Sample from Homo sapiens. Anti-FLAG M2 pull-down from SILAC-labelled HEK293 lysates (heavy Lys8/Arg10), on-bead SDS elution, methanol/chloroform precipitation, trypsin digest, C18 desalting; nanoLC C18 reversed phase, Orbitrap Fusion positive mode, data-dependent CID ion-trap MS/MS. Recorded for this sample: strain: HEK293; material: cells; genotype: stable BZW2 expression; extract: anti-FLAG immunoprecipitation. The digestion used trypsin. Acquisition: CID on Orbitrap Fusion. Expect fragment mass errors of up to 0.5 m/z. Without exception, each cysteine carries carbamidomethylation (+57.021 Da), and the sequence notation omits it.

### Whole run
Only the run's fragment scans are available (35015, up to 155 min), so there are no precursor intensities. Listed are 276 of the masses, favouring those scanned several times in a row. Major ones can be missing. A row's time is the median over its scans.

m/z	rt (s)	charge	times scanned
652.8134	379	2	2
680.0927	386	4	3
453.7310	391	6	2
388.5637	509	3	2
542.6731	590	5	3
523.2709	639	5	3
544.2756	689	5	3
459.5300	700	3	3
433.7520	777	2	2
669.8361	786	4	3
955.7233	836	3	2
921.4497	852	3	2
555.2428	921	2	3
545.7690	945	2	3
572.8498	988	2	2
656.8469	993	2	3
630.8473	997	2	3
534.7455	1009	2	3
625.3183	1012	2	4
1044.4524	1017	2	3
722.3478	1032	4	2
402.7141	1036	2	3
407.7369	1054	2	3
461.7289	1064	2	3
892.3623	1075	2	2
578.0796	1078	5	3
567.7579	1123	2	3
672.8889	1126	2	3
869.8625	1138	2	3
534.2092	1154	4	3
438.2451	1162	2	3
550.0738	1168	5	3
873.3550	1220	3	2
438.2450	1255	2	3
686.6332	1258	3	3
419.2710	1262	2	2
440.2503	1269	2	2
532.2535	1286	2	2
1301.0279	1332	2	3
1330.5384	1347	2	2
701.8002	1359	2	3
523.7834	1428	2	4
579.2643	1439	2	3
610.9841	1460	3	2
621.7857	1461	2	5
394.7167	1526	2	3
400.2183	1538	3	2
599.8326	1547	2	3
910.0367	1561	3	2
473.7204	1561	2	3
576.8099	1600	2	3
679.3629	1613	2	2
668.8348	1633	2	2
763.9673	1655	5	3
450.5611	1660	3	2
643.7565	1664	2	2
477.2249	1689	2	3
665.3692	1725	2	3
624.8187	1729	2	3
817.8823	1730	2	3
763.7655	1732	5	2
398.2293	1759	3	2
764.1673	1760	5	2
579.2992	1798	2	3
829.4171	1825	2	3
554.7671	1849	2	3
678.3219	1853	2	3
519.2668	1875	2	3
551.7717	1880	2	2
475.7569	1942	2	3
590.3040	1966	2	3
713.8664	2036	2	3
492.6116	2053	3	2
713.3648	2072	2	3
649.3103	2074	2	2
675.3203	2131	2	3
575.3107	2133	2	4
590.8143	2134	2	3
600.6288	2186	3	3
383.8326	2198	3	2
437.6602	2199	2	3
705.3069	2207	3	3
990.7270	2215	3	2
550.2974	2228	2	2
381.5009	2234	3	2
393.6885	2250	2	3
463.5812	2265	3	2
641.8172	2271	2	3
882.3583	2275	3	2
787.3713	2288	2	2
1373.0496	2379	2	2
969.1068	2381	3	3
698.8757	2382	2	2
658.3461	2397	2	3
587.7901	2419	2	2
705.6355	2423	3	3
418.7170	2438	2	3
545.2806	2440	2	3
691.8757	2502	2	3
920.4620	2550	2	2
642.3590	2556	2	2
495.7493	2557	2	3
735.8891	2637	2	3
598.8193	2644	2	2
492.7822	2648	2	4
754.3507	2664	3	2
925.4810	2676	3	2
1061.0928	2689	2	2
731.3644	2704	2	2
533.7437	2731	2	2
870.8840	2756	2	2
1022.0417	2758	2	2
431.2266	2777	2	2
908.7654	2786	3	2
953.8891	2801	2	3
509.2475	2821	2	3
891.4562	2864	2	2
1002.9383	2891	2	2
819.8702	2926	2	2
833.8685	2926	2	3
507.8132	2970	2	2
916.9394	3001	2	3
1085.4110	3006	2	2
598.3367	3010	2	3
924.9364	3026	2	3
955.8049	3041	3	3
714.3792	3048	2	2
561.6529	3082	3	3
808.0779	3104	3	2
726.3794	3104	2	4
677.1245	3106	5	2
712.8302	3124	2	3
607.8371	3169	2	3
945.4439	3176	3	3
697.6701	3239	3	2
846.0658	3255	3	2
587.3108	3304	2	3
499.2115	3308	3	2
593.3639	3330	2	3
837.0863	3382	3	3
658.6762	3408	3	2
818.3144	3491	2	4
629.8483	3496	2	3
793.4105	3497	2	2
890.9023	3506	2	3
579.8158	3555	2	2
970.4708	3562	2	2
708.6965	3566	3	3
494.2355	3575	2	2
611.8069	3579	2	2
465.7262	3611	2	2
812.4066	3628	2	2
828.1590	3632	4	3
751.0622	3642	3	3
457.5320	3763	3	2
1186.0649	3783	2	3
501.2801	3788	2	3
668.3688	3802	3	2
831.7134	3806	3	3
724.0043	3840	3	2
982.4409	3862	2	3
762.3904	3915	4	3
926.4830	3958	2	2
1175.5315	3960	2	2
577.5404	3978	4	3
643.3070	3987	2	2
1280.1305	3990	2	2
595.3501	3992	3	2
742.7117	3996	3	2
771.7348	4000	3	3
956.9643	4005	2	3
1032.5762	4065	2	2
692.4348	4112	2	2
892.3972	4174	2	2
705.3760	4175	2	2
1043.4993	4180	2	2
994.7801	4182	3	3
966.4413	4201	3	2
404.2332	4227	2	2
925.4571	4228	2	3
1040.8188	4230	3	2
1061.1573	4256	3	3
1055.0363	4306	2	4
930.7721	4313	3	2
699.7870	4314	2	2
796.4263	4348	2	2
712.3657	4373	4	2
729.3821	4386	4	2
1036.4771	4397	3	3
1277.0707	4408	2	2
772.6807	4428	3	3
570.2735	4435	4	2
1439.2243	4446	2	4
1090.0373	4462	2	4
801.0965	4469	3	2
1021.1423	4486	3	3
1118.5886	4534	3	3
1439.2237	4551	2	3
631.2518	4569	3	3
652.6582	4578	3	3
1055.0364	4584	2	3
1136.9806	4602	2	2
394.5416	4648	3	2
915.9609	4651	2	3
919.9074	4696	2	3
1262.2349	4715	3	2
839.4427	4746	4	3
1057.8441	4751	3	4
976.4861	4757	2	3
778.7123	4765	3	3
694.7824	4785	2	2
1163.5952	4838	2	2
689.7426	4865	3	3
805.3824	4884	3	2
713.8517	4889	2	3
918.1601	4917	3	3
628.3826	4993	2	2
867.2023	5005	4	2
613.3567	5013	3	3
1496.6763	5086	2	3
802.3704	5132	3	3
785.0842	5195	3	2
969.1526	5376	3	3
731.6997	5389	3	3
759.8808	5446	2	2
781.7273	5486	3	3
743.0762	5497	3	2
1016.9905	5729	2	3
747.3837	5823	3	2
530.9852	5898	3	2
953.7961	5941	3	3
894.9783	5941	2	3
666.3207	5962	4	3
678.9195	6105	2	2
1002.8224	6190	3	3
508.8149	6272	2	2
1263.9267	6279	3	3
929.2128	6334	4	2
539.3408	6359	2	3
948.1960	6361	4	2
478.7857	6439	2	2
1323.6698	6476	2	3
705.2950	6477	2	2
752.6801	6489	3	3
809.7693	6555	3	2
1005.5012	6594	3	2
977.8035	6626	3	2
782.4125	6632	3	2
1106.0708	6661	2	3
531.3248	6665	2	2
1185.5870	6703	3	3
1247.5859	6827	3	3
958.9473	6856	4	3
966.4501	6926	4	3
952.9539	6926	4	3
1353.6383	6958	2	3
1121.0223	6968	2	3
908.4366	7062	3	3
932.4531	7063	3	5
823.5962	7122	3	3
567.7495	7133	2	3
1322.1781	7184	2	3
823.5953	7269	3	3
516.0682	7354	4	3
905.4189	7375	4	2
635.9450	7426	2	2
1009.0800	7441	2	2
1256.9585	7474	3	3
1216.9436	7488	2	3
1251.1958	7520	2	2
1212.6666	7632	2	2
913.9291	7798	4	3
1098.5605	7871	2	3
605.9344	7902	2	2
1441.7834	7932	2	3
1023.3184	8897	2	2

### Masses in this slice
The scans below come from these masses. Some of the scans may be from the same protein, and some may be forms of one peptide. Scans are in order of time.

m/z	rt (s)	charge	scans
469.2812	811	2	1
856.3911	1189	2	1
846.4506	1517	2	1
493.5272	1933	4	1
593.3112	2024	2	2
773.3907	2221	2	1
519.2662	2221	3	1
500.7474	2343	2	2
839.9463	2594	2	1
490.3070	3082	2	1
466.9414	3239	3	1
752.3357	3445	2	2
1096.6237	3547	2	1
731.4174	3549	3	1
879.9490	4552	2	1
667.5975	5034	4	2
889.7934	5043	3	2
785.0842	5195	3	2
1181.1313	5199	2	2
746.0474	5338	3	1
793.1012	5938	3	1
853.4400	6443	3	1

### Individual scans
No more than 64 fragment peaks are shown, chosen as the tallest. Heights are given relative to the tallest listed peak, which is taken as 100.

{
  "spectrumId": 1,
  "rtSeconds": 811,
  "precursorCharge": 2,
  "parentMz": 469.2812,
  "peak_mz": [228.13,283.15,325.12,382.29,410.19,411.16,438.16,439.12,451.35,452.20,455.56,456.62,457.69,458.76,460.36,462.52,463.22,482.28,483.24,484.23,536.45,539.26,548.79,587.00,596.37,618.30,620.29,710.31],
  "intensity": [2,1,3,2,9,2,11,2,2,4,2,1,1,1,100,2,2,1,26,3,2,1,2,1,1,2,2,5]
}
Explained peaks: 483.24 -> y4 | 710.31 -> y6 | 325.12 -> b3-NH3 | 438.16 -> b4-NH3 | 460.36 -> prec-H2O++ | 439.12 -> b4-NH3 13C | 484.23 -> y4 13C
Match: QVNITVQK[+8.0142]
Est. probability: 0.99
Competing matches: none

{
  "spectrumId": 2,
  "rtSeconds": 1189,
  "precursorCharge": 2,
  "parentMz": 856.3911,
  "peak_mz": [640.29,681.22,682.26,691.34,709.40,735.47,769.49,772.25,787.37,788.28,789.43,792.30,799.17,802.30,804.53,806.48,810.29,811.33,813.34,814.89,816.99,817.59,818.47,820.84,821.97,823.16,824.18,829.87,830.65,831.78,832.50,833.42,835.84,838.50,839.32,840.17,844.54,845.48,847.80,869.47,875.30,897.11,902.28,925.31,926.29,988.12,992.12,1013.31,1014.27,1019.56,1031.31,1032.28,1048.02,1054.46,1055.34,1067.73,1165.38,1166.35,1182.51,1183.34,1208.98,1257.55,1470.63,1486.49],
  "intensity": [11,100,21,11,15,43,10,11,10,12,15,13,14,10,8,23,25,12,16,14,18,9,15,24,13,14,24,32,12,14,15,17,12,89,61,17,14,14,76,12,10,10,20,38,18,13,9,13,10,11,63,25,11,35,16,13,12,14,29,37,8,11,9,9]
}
Explained peaks: 681.22 -> y6 | 810.29 -> y7 | 925.31 -> y8 | 1054.46 -> y9 | 1182.51 -> y10 | 735.47 -> y13++ | 787.37 -> b7 | 902.28 -> b8 | 1031.31 -> b9 | 1257.55 -> b11 | 1486.49 -> b13 | 792.30 -> y7-H2O | 1165.38 -> y10-NH3 | 640.29 -> b6-H2O | 1013.31 -> b9-H2O | 682.26 -> y6 13C | 811.33 -> y7 13C | 926.29 -> y8 13C | 1014.27 -> b9-H2O 13C | 1032.28 -> b9 13C | 1055.34 -> y9 13C
Match: IESSLQEDEPENDAK[+8.0142]
Est. probability: 0.99
Competing matches: none

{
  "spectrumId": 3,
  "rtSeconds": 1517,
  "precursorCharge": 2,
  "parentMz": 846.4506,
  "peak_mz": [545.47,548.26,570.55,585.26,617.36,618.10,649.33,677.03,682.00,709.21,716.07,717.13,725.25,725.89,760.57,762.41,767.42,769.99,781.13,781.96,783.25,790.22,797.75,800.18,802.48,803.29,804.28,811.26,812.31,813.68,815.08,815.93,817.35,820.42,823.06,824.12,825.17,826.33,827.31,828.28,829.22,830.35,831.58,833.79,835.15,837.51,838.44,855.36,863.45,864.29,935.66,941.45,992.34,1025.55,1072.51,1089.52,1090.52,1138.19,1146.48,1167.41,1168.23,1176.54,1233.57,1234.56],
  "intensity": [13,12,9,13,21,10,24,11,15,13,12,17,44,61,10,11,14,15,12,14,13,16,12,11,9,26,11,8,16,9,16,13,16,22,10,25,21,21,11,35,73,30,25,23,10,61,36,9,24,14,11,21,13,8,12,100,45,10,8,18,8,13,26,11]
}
Explained peaks: 548.26 -> y4 | 649.33 -> y5 | 762.41 -> y6 | 863.45 -> y7 | 992.34 -> y8 | 1089.52 -> y9 | 545.47 -> y9++ | 1176.54 -> y10 | 1233.57 -> y11 | 617.36 -> y11++ | 725.89 -> y13++ | 829.22 -> b8 | 1072.51 -> y9-NH3 | 811.26 -> b8-H2O | 1025.55 -> b10-H2O | 837.51 -> prec-H2O++ | 830.35 -> b8 13C | 864.29 -> y7 13C | 1090.52 -> y9 13C | 1234.56 -> y11 13C
Match: LESEGSPETLTNLR[+10.0083]K[+8.0142]
Est. probability: 0.99
Competing matches: none

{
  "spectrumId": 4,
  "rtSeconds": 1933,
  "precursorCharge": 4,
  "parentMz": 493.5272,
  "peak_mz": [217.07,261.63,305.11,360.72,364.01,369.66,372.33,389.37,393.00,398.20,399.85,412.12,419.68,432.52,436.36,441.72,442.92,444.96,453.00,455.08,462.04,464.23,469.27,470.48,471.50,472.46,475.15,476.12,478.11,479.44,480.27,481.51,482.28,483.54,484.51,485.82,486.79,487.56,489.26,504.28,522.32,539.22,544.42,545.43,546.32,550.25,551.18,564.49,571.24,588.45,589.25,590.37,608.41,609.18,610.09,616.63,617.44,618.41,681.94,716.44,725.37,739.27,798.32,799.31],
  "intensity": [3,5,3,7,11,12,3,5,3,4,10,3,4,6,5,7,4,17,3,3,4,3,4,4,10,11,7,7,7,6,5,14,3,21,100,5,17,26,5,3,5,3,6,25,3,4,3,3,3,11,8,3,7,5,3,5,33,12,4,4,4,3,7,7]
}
Explained peaks: 545.43 -> y9++ | 364.01 -> y9+++ | 617.44 -> y11++ | 522.32 -> b4 | 369.66 -> b6++ | 481.51 -> b9-H2O++
Match: LR[+10.0083]LESEGSPETLTNLR[+10.0083]K[+8.0142]
Est. probability: 0.99
Competing matches: none

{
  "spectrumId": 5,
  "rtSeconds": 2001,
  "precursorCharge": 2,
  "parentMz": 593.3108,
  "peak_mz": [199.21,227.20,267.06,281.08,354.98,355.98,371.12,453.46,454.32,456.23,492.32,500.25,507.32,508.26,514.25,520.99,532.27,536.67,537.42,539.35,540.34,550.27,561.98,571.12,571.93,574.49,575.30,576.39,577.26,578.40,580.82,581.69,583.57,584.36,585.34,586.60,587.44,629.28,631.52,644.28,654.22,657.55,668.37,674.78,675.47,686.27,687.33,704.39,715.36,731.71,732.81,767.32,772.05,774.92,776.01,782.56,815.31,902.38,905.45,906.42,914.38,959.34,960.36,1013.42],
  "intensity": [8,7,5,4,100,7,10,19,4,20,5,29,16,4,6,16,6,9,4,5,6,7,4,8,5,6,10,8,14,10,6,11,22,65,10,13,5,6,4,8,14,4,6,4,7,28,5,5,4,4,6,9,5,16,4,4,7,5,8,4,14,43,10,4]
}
Explained peaks: 629.28 -> y5 | 815.31 -> y7 | 902.38 -> y8 | 959.34 -> y9 | 536.67 -> y10++ | 227.20 -> b2 | 371.12 -> b4 | 539.35 -> b6-H2O | 199.21 -> a2 | 500.25 -> y4 or b5 | 686.27 -> y6 or b7 | 584.36 -> prec-H2O++ | 960.36 -> y9 13C
Match: ILGSEGEPAFR[+10.0083]
Est. probability: 0.99
Competing matches: none

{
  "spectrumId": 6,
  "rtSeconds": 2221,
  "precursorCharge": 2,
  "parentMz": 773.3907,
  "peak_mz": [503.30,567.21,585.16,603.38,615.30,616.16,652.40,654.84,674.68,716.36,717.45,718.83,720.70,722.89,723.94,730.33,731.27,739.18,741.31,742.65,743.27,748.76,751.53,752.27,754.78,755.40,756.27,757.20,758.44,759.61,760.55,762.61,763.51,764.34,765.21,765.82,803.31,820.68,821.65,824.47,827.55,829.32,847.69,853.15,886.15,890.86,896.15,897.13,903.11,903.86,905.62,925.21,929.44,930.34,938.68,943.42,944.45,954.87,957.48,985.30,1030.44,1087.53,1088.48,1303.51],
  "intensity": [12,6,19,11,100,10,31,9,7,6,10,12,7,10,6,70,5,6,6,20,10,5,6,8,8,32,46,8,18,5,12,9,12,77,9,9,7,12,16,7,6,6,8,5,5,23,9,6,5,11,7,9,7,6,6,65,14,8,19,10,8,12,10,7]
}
Compared with scan 3, the neutral mass is about 146.12 Da lighter. Recurring here: scan 3's b8. Shifted by that mass: that scan's y5 to 503.30 (y4 here), y7 to 717.45 (y6 here), y9 to 943.42 (y8 here), y10 to 1030.44 (y9 here), y11 to 1087.53 (y10 here).
Explained peaks: 503.30 -> y4 | 717.45 -> y6 | 943.42 -> y8 | 1030.44 -> y9 | 1087.53 -> y10 | 1303.51 -> y12 | 652.40 -> y12++ | 603.38 -> b6 | 829.32 -> b8 | 585.16 -> b6-H2O | 764.34 -> prec-H2O++ | 944.45 -> y8 13C | 1088.48 -> y10 13C
Match: LESEGSPETLTNLR
Est. probability: 0.99
Competing matches: none

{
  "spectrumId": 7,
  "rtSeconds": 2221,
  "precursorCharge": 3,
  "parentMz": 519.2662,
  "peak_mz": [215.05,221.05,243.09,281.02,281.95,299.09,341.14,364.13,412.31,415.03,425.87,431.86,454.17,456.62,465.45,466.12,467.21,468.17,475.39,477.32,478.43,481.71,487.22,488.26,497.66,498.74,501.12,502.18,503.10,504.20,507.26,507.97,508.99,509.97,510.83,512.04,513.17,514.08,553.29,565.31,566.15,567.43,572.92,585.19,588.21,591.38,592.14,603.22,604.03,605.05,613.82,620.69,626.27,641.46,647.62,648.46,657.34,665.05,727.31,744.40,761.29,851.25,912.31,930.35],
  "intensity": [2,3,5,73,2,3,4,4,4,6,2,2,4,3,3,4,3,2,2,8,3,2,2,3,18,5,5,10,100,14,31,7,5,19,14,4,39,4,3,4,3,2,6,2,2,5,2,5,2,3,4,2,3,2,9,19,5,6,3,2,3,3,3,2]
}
Against scan 6, the neutral mass is about 10.01 Da heavier. Shared peaks include scan 6's b6. Shifted by that mass, divided by the ion's charge: that scan's y4 to 513.17, y6 to 727.31, y12++ to 657.34.
Explained peaks: 412.31 -> y3 | 513.17 -> y4 | 626.27 -> y5 | 727.31 -> y6 | 477.32 -> y8++ | 613.82 -> y11++ | 657.34 -> y12++ | 243.09 -> b2 | 603.22 -> b6 | 930.35 -> b9 | 648.46 -> y12-H2O++ | 514.08 -> y4 13C | 604.03 -> b6 13C
Match: LESEGSPETLTNLR[+10.0083]
Est. probability: 0.99
Competing matches: none

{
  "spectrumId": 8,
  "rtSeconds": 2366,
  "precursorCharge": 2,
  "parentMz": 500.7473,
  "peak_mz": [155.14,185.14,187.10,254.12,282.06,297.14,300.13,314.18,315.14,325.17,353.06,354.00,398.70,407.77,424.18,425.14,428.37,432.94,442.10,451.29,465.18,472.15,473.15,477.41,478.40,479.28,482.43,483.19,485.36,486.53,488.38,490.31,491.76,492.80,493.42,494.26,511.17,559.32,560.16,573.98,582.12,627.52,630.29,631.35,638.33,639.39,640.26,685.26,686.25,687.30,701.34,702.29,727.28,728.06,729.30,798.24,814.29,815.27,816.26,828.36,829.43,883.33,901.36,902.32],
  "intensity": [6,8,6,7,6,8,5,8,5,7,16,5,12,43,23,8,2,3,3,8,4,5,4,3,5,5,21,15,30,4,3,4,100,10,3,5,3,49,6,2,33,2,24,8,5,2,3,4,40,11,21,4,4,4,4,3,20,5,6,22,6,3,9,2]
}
Explained peaks: 185.14 -> y1 | 314.18 -> y2 | 686.25 -> y4 | 814.29 -> y5 | 407.77 -> y5++ | 901.36 -> y6 | 187.10 -> b2 | 315.14 -> b3 | 687.30 -> b5 | 816.26 -> b6 | 398.70 -> y5-H2O++ | 883.33 -> y6-H2O | 798.24 -> b6-H2O | 297.14 -> b3-H2O or y2-NH3 | 491.76 -> prec-H2O++ | 815.27 -> y5 13C | 902.32 -> y6 13C
Match: VSQWWER[+10.0083]
Est. probability: 0.98
Competing matches: none

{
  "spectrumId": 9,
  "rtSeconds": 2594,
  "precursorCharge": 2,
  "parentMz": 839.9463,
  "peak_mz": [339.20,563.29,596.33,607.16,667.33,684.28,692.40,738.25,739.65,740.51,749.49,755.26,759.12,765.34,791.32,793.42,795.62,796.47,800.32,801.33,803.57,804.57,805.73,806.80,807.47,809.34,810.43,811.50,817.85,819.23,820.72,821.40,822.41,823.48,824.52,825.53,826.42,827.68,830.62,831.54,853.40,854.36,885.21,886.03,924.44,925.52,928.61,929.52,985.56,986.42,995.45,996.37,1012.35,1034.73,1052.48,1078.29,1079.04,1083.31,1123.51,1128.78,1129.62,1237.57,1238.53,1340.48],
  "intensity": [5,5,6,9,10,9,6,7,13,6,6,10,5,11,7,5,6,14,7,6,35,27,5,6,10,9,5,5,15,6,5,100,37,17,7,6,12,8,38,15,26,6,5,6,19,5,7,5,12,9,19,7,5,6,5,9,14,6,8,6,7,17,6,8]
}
Explained peaks: 339.20 -> y3 | 596.33 -> y6 | 667.33 -> y7 | 796.47 -> y8 | 853.40 -> y9 | 924.44 -> y10 | 995.45 -> y11 | 1123.51 -> y12 | 1237.57 -> y13 | 684.28 -> b6 | 755.26 -> b7 | 826.42 -> b8 | 1012.35 -> b10 | 1083.31 -> b11 | 1340.48 -> b14 | 738.25 -> b7-NH3 | 809.34 -> b8-NH3 | 830.62 -> prec-H2O++ | 810.43 -> b8-NH3 13C | 854.36 -> y9 13C | 925.52 -> y10 13C | 996.37 -> y11 13C | 1238.53 -> y13 13C
Match: AEQINQAAGEASAVLAK[+8.0142]
Est. probability: 0.99
Competing matches: none

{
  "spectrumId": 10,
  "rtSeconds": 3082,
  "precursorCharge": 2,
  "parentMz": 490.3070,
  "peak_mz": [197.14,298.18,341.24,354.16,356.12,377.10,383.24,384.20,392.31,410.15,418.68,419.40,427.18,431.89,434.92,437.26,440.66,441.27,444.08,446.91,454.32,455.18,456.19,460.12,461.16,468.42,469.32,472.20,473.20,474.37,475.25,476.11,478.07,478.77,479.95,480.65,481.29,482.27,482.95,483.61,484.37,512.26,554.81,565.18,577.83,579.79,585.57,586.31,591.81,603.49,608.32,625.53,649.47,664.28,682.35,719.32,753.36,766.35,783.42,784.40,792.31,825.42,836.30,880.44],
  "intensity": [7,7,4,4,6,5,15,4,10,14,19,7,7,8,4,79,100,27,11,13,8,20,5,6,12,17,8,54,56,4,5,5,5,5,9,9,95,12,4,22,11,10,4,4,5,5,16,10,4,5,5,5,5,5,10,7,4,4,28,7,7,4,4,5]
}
Explained peaks: 512.26 -> y4 | 682.35 -> y6 | 783.42 -> y7 | 392.31 -> y7++ | 880.44 -> y8 | 440.66 -> y8++ | 197.14 -> b2 | 298.18 -> b3 | 468.42 -> b5 | 565.18 -> b6 | 825.42 -> b8 | 608.32 -> y5-NH3 | 766.35 -> y7-NH3 | 431.89 -> y8-H2O++ | 481.29 -> prec-H2O++ | 784.40 -> y7 13C
Match: VPTGLPFIK[+8.0142]
Est. probability: 0.99
Competing matches: none

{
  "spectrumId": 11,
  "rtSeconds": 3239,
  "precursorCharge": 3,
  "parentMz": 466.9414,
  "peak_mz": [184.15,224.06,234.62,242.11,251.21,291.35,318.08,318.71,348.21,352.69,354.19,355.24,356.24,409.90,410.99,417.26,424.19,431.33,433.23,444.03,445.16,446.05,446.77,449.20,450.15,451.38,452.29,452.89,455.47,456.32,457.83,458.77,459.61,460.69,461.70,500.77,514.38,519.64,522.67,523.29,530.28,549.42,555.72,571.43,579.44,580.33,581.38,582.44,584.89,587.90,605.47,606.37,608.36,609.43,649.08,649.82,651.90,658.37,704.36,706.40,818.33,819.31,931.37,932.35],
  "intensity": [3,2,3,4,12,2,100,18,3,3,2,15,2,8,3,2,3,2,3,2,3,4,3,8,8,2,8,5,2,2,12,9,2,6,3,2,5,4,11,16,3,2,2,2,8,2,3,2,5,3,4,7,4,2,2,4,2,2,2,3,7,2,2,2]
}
Explained peaks: 242.11 -> y2 | 355.24 -> y3 | 581.38 -> y5 | 348.21 -> y6++ | 704.36 -> b7 | 352.69 -> b7++ | 818.33 -> b8 | 931.37 -> b9 | 523.29 -> b10++ | 579.44 -> b11++ | 409.90 -> b8++ or y11+++ | 356.24 -> y3 13C | 582.44 -> y5 13C | 819.31 -> b8 13C
Match: DGHPVVVNILIGR[+10.0083]
Est. probability: 0.99
Competing matches: none

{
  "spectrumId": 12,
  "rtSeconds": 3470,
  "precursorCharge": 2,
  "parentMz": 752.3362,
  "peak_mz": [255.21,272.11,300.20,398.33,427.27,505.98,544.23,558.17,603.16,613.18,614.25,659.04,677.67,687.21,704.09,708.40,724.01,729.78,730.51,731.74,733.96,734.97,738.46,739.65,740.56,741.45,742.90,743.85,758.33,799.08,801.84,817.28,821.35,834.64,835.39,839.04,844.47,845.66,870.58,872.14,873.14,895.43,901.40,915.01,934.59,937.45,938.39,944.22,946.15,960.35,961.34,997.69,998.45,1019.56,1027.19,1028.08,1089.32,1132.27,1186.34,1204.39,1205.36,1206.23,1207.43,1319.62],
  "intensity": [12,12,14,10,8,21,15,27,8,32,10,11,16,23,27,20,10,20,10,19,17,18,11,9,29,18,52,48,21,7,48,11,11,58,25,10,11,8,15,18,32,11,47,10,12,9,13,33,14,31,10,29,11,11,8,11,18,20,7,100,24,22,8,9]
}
Explained peaks: 427.27 -> y3 | 558.17 -> y4 | 687.21 -> y5 | 758.33 -> y6 | 873.14 -> y7 | 960.35 -> y8 | 1089.32 -> y9 | 1204.39 -> y10 | 300.20 -> b2 | 544.23 -> b4 | 817.28 -> b7 | 946.15 -> b8 | 1186.34 -> y10-H2O | 613.18 -> b5-H2O | 799.08 -> b7-H2O | 272.11 -> a2 | 603.16 -> a5 | 742.90 -> prec-H2O++ | 614.25 -> b5-H2O 13C | 961.34 -> y8 13C | 1205.36 -> y10 13C
Match: WLDESDAEMELR[+10.0083]
Est. probability: 0.99
Competing matches: none

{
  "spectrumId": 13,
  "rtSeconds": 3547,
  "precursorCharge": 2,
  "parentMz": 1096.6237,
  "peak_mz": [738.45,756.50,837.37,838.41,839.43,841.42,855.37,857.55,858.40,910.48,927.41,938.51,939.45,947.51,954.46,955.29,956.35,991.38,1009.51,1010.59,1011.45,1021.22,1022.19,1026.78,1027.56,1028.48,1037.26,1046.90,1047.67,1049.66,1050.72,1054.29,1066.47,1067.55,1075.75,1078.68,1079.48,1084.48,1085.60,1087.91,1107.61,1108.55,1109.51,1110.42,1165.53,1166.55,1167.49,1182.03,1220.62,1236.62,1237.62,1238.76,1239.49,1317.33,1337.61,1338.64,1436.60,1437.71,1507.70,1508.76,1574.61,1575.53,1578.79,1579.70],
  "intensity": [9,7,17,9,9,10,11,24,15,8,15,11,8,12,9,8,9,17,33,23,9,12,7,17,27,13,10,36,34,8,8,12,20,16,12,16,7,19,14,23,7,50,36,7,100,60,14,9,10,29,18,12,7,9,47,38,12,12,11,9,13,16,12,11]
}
Explained peaks: 841.42 -> y8 | 954.46 -> y9 | 1108.55 -> y11 | 1165.53 -> y12 | 1236.62 -> y13 | 1337.61 -> y14 | 1436.60 -> y15 | 1507.70 -> y16 | 1578.79 -> y17 | 756.50 -> b9 | 855.37 -> b10 | 956.35 -> b11 | 1027.56 -> b12 | 1084.48 -> b13 | 837.37 -> b10-H2O | 938.51 -> b11-H2O | 1009.51 -> b12-H2O | 1066.47 -> b13-H2O | 1220.62 -> b15-H2O | 838.41 -> b10-H2O 13C | 939.45 -> b11-H2O 13C | 1010.59 -> b12-H2O 13C | 1028.48 -> b12 13C | 1067.55 -> b13-H2O 13C | 1085.60 -> b13 13C | 1109.51 -> y11 13C | 1166.55 -> y12 13C | 1237.62 -> y13 13C | 1338.64 -> y14 13C | 1437.71 -> y15 13C | 1508.76 -> y16 13C | 1579.70 -> y17 13C
Match: LSGTVGVAAVTAGPGLTNTVTAVK[+8.0142]
Est. probability: 0.90
Competing matches: none

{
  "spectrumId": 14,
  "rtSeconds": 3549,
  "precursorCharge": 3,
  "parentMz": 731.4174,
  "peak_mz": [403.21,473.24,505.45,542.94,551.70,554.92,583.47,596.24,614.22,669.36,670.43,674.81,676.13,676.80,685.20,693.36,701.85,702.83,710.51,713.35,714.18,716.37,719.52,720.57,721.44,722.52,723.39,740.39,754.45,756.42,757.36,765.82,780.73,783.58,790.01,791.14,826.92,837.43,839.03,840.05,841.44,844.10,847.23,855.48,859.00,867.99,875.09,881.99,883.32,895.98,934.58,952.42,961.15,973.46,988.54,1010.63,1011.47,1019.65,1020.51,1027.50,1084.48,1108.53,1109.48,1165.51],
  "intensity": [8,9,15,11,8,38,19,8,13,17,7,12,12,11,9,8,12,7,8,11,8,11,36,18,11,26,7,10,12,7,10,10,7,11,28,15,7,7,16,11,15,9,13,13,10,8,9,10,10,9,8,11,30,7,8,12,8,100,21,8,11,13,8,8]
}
The same neutral mass as scan 13, at another charge and at about the same time. Recurring here: that scan's b9, b10, b12, b13, y8, y11 and y12.
Explained peaks: 740.39 -> y7 | 841.44 -> y8 | 1108.53 -> y11 | 554.92 -> y11++ | 1165.51 -> y12 | 583.47 -> y12++ | 669.36 -> y14++ | 754.45 -> y16++ | 790.01 -> y17++ | 867.99 -> y19++ | 614.22 -> b7 | 685.20 -> b8 | 756.42 -> b9 | 855.48 -> b10 | 1027.50 -> b12 | 1084.48 -> b13 | 542.94 -> b13++ | 934.58 -> b21++ | 1019.65 -> b23++ | 596.24 -> b7-H2O | 837.43 -> b10-H2O | 875.09 -> b20-H2O++ | 961.15 -> b22-H2O++ | 1109.48 -> y11 13C
Match: LSGTVGVAAVTAGPGLTNTVTAVK[+8.0142]
Est. probability: 0.90
Competing matches: none

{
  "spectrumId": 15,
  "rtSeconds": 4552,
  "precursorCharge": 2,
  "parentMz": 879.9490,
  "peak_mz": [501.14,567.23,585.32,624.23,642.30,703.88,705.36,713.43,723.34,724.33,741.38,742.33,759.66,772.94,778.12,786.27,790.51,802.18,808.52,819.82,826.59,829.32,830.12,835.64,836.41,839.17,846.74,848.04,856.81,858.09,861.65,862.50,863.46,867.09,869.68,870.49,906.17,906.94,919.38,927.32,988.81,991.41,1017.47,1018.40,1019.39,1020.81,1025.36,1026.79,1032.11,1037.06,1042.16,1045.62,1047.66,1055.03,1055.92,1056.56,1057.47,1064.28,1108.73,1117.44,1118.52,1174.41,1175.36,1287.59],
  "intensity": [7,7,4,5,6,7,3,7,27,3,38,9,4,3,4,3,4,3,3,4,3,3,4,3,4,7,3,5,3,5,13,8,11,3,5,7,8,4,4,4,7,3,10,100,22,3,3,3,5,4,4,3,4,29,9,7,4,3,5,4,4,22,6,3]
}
Explained peaks: 501.14 -> y5 | 1018.40 -> y9 | 1117.44 -> y10 | 1174.41 -> y11 | 585.32 -> b6 | 642.30 -> b7 | 741.38 -> b8 | 567.23 -> b6-H2O | 624.23 -> b7-H2O | 723.34 -> b8-H2O | 724.33 -> b8-H2O 13C | 742.33 -> b8 13C | 1019.39 -> y9 13C | 1175.36 -> y11 13C
Match: AAVETLGVPCFLGGMAR[+10.0083]
Est. probability: 0.90
Competing matches: none

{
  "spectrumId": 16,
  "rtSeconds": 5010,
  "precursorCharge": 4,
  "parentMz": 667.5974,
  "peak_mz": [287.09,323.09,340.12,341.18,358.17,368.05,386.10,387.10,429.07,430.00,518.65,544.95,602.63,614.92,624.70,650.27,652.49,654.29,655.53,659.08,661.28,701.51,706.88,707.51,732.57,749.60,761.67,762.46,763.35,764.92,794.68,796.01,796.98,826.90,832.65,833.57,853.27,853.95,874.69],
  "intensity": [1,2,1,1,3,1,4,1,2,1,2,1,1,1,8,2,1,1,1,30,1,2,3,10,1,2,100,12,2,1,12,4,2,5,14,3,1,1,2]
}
Explained peaks: 659.08 -> y11++ | 707.51 -> y17+++ | 761.67 -> y18+++ | 794.68 -> y19+++ | 386.10 -> b4 | 358.17 -> a4 | 832.65 -> y20+++ or b21-H2O+++ | 387.10 -> b4 13C
Match: GDNVYEFHLEFLDLVK[+8.0142]PEPVYK[+8.0142]
Est. probability: 0.99
Competing matches: none

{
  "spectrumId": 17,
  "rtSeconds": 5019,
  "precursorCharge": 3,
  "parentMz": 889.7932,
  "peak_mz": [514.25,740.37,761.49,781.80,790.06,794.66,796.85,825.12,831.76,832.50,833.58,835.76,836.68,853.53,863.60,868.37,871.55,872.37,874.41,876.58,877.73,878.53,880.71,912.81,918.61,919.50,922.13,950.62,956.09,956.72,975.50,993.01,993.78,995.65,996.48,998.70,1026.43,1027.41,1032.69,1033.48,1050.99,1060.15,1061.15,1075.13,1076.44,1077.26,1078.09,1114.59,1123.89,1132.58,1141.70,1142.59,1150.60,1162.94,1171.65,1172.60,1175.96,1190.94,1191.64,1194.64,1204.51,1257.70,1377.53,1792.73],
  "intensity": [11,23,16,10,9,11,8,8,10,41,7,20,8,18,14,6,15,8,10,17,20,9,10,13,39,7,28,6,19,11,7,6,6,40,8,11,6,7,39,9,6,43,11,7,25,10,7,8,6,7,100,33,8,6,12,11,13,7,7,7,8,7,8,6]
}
Explained peaks: 514.25 -> y4 | 740.37 -> y6 | 876.58 -> y7 | 975.50 -> y8 | 796.85 -> y13++ | 853.53 -> y14++ | 922.13 -> y15++ | 995.65 -> y16++ | 1060.15 -> y17++ | 1141.70 -> y18++ | 761.49 -> y18+++ | 794.66 -> y19+++ | 832.50 -> y20+++ | 825.12 -> b7 | 1204.51 -> b10 | 1175.96 -> b20++ | 1050.99 -> y17-H2O++ | 1132.58 -> y18-H2O++ | 781.80 -> b13-NH3++ or b13-H2O++
Match: GDNVYEFHLEFLDLVK[+8.0142]PEPVYK[+8.0142]
Est. probability: 0.99
Competing matches: none

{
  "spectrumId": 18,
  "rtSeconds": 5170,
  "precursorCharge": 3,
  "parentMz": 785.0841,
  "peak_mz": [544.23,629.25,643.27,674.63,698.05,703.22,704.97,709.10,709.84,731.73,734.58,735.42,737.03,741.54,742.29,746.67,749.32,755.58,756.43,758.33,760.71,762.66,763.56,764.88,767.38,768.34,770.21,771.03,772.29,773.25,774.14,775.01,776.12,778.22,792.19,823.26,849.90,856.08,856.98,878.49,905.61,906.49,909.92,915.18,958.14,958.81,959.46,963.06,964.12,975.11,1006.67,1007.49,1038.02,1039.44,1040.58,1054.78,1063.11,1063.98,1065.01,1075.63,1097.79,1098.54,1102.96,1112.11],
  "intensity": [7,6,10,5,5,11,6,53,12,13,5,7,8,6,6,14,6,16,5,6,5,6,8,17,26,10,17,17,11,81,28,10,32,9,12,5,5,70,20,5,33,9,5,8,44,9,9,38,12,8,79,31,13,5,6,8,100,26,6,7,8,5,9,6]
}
Explained peaks: 792.19 -> y14++ | 963.06 -> y17++ | 1006.67 -> y18++ | 1063.11 -> y19++ | 709.10 -> y19+++ | 643.27 -> b6 or y5 | 856.08 -> y15++ or b16++ | 905.61 -> y16++ or b17++
Match: VELSDVQNPAISITENVLHFK
Est. probability: 0.90
Competing matches: none

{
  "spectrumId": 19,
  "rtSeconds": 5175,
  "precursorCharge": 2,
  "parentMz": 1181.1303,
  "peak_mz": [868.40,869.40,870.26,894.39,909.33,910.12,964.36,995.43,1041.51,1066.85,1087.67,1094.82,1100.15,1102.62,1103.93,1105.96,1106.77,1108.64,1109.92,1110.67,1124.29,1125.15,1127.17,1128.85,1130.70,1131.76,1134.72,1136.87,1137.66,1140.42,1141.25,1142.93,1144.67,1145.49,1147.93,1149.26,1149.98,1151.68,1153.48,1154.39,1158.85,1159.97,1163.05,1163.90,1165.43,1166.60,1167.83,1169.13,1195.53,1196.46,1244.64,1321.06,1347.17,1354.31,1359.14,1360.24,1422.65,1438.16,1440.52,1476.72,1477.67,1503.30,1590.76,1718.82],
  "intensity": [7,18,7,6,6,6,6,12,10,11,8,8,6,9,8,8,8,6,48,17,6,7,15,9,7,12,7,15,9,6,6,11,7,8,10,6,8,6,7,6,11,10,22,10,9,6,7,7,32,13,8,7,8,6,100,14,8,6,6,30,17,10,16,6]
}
Explained peaks: 894.39 -> y7 | 995.43 -> y8 | 1108.64 -> y9 | 1195.53 -> y10 | 1476.72 -> y13 | 1590.76 -> y14 | 1718.82 -> y15 | 1131.76 -> y20++ | 868.40 -> b8-NH3 | 964.36 -> b9-H2O | 1196.46 -> y10 13C | 1477.67 -> y13 13C
Match: VELSDVQNPAISITENVLHFK[+8.0142]
Est. probability: 0.99
Competing matches: none

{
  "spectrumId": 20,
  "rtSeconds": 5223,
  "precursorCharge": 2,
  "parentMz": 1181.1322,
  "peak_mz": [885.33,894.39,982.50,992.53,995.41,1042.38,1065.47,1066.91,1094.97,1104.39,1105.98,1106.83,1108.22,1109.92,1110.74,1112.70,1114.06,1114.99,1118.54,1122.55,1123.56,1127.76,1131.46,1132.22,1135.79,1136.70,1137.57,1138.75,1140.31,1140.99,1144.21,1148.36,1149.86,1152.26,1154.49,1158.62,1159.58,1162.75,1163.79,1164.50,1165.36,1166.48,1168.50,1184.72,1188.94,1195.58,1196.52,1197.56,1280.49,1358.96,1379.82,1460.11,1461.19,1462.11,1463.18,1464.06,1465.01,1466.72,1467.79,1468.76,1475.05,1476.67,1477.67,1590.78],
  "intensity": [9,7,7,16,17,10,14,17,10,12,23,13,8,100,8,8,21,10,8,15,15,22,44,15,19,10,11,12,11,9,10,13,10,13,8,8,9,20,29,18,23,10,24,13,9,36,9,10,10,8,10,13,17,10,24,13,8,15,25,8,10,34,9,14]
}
Same precursor as scan 19. The peaks in common include scan 19's y7, y8, y10, y13, y14 and y20++.
Explained peaks: 894.39 -> y7 | 995.41 -> y8 | 1195.58 -> y10 | 1379.82 -> y12 | 1476.67 -> y13 | 1590.78 -> y14 | 1131.46 -> y20++ | 885.33 -> b8 | 982.50 -> b9 | 1467.79 -> b14 | 1196.52 -> y10 13C | 1468.76 -> b14 13C | 1477.67 -> y13 13C
Match: VELSDVQNPAISITENVLHFK[+8.0142]
Est. probability: 0.99
Competing matches: none

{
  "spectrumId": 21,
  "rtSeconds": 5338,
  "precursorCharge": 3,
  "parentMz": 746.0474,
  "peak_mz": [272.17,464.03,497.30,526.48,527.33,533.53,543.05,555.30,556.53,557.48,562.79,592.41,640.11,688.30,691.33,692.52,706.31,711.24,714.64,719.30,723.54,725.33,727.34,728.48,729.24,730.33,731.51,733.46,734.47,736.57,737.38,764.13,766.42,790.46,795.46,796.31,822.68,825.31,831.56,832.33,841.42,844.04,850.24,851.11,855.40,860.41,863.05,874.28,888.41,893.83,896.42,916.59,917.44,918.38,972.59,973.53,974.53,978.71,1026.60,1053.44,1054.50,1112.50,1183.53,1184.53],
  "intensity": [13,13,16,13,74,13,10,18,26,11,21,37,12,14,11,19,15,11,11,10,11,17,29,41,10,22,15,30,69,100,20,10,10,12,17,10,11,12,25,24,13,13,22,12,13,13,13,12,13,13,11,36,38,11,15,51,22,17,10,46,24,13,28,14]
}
Explained peaks: 841.42 -> y6 | 1053.44 -> y8 | 527.33 -> y8++ | 562.79 -> y9++ | 706.31 -> y11++ | 863.05 -> y14++ | 825.31 -> b8 | 464.03 -> b9++ | 1112.50 -> b10 | 1183.53 -> b11 | 592.41 -> b11++ | 1026.60 -> b18++ | 1054.50 -> y8 13C | 1184.53 -> b11 13C
Match: LVEGLQGQTWAPDWVEELR[+10.0083]
Est. probability: 0.90
Competing matches: none

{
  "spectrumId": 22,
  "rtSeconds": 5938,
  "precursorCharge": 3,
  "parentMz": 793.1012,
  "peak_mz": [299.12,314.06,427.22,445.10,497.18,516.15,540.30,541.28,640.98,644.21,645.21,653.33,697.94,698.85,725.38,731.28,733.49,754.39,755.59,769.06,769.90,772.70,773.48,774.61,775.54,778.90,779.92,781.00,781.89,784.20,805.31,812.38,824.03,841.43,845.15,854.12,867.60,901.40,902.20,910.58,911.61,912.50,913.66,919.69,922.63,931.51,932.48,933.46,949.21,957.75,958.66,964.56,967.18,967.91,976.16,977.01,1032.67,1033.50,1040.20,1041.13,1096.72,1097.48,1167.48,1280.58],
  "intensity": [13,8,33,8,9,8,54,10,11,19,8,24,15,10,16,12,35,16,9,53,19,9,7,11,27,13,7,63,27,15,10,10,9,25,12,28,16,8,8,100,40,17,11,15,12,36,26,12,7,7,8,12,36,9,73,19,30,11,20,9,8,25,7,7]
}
Explained peaks: 299.12 -> y2 | 427.22 -> y3 | 540.30 -> y4 | 653.33 -> y5 | 754.39 -> y6 | 841.43 -> y7 | 912.50 -> y8 | 1097.48 -> y11 | 775.54 -> y15++ | 824.03 -> y16++ | 867.60 -> y17++ | 931.51 -> y18++ | 967.18 -> y19++ | 1032.67 -> y20++ | 1096.72 -> y21++ | 314.06 -> b3 | 445.10 -> b4 | 516.15 -> b5 | 644.21 -> b6 | 731.28 -> b7 | 1167.48 -> b11 | 1280.58 -> b12 | 640.98 -> b12++ | 697.94 -> b14++ | 733.49 -> b15++ | 769.06 -> b16++ | 812.38 -> b17++ | 919.69 -> b19++ | 976.16 -> b20++ | 1040.20 -> b21++ | 922.63 -> y18-H2O++ | 854.12 -> b18-H2O++ | 910.58 -> b19-H2O++ | 541.28 -> y4 13C | 645.21 -> b6 13C | 913.66 -> y8 13C
Match: NAQMAQSPILLLGGAASTLLQNR[+10.0083]
Est. probability: 0.99
Competing matches: none

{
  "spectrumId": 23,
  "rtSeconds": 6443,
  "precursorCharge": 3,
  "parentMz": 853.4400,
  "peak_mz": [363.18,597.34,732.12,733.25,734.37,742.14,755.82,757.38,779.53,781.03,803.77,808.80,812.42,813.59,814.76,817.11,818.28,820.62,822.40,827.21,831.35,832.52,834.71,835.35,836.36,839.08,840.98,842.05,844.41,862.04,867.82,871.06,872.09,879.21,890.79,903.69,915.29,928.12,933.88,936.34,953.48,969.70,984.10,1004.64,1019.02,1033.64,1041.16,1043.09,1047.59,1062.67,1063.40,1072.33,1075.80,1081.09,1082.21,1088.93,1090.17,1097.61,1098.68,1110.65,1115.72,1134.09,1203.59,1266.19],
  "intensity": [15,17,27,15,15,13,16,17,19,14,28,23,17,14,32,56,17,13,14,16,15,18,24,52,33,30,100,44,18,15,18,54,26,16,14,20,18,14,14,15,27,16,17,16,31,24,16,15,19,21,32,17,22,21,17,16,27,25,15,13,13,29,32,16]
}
Explained peaks: nothing assigned
Match: no peptide assigned

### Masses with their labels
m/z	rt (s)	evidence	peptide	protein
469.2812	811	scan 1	QVNITVQK[+8.0142]	HACD3
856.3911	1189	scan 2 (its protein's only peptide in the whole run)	IESSLQEDEPENDAK[+8.0142]	TIMMDC1 (rests on one peptide)
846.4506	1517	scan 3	LESEGSPETLTNLR[+10.0083]K[+8.0142]	HACD3
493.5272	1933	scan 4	LR[+10.0083]LESEGSPETLTNLR[+10.0083]K[+8.0142]	HACD3
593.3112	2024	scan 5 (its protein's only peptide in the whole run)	ILGSEGEPAFR[+10.0083]	GPX8 (rests on one peptide)
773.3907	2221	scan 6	LESEGSPETLTNLR	HACD3
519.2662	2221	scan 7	LESEGSPETLTNLR[+10.0083]	HACD3
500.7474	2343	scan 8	VSQWWER[+10.0083]	HACD3
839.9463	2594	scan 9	AEQINQAAGEASAVLAK[+8.0142]	STOML2
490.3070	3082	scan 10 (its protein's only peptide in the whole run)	VPTGLPFIK[+8.0142]	ICMT (rests on one peptide)
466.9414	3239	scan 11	DGHPVVVNILIGR[+10.0083]	ILVBL
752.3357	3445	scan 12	WLDESDAEMELR[+10.0083]	HACD3
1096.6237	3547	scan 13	LSGTVGVAAVTAGPGLTNTVTAVK[+8.0142]	ILVBL
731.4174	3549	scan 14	LSGTVGVAAVTAGPGLTNTVTAVK[+8.0142]	ILVBL
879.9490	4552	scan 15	AAVETLGVPCFLGGMAR[+10.0083]	ILVBL
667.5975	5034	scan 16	GDNVYEFHLEFLDLVK[+8.0142]PEPVYK[+8.0142]	HACD3
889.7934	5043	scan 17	GDNVYEFHLEFLDLVK[+8.0142]PEPVYK[+8.0142]	HACD3
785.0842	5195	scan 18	VELSDVQNPAISITENVLHFK	HACD3
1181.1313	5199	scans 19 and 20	VELSDVQNPAISITENVLHFK[+8.0142]	HACD3
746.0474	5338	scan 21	LVEGLQGQTWAPDWVEELR[+10.0083]	ILVBL
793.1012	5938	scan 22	NAQMAQSPILLLGGAASTLLQNR[+10.0083]	ILVBL
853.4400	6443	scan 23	unassigned	-

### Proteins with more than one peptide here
- Scans 1, 3, 4, 6, 7, 8, 12, 16, 17, 18, 19 and 20: 8 peptides of Very-long-chain (3R)-3-hydroxyacyl-CoA dehydratase 3 (HACD3, Q9P035). These scans cover residues 23-43, 51-72, 77-84, 86-92, 110-121 and 131-147 of its 362 residues.
- Scans 11, 13, 14, 15, 21 and 22: 5 peptides of 2-hydroxyacyl-CoA lyase 2 (ILVBL, A1L0T0). These scans cover residues 111-157, 306-322, 405-423 and 610-622 of its 632 residues.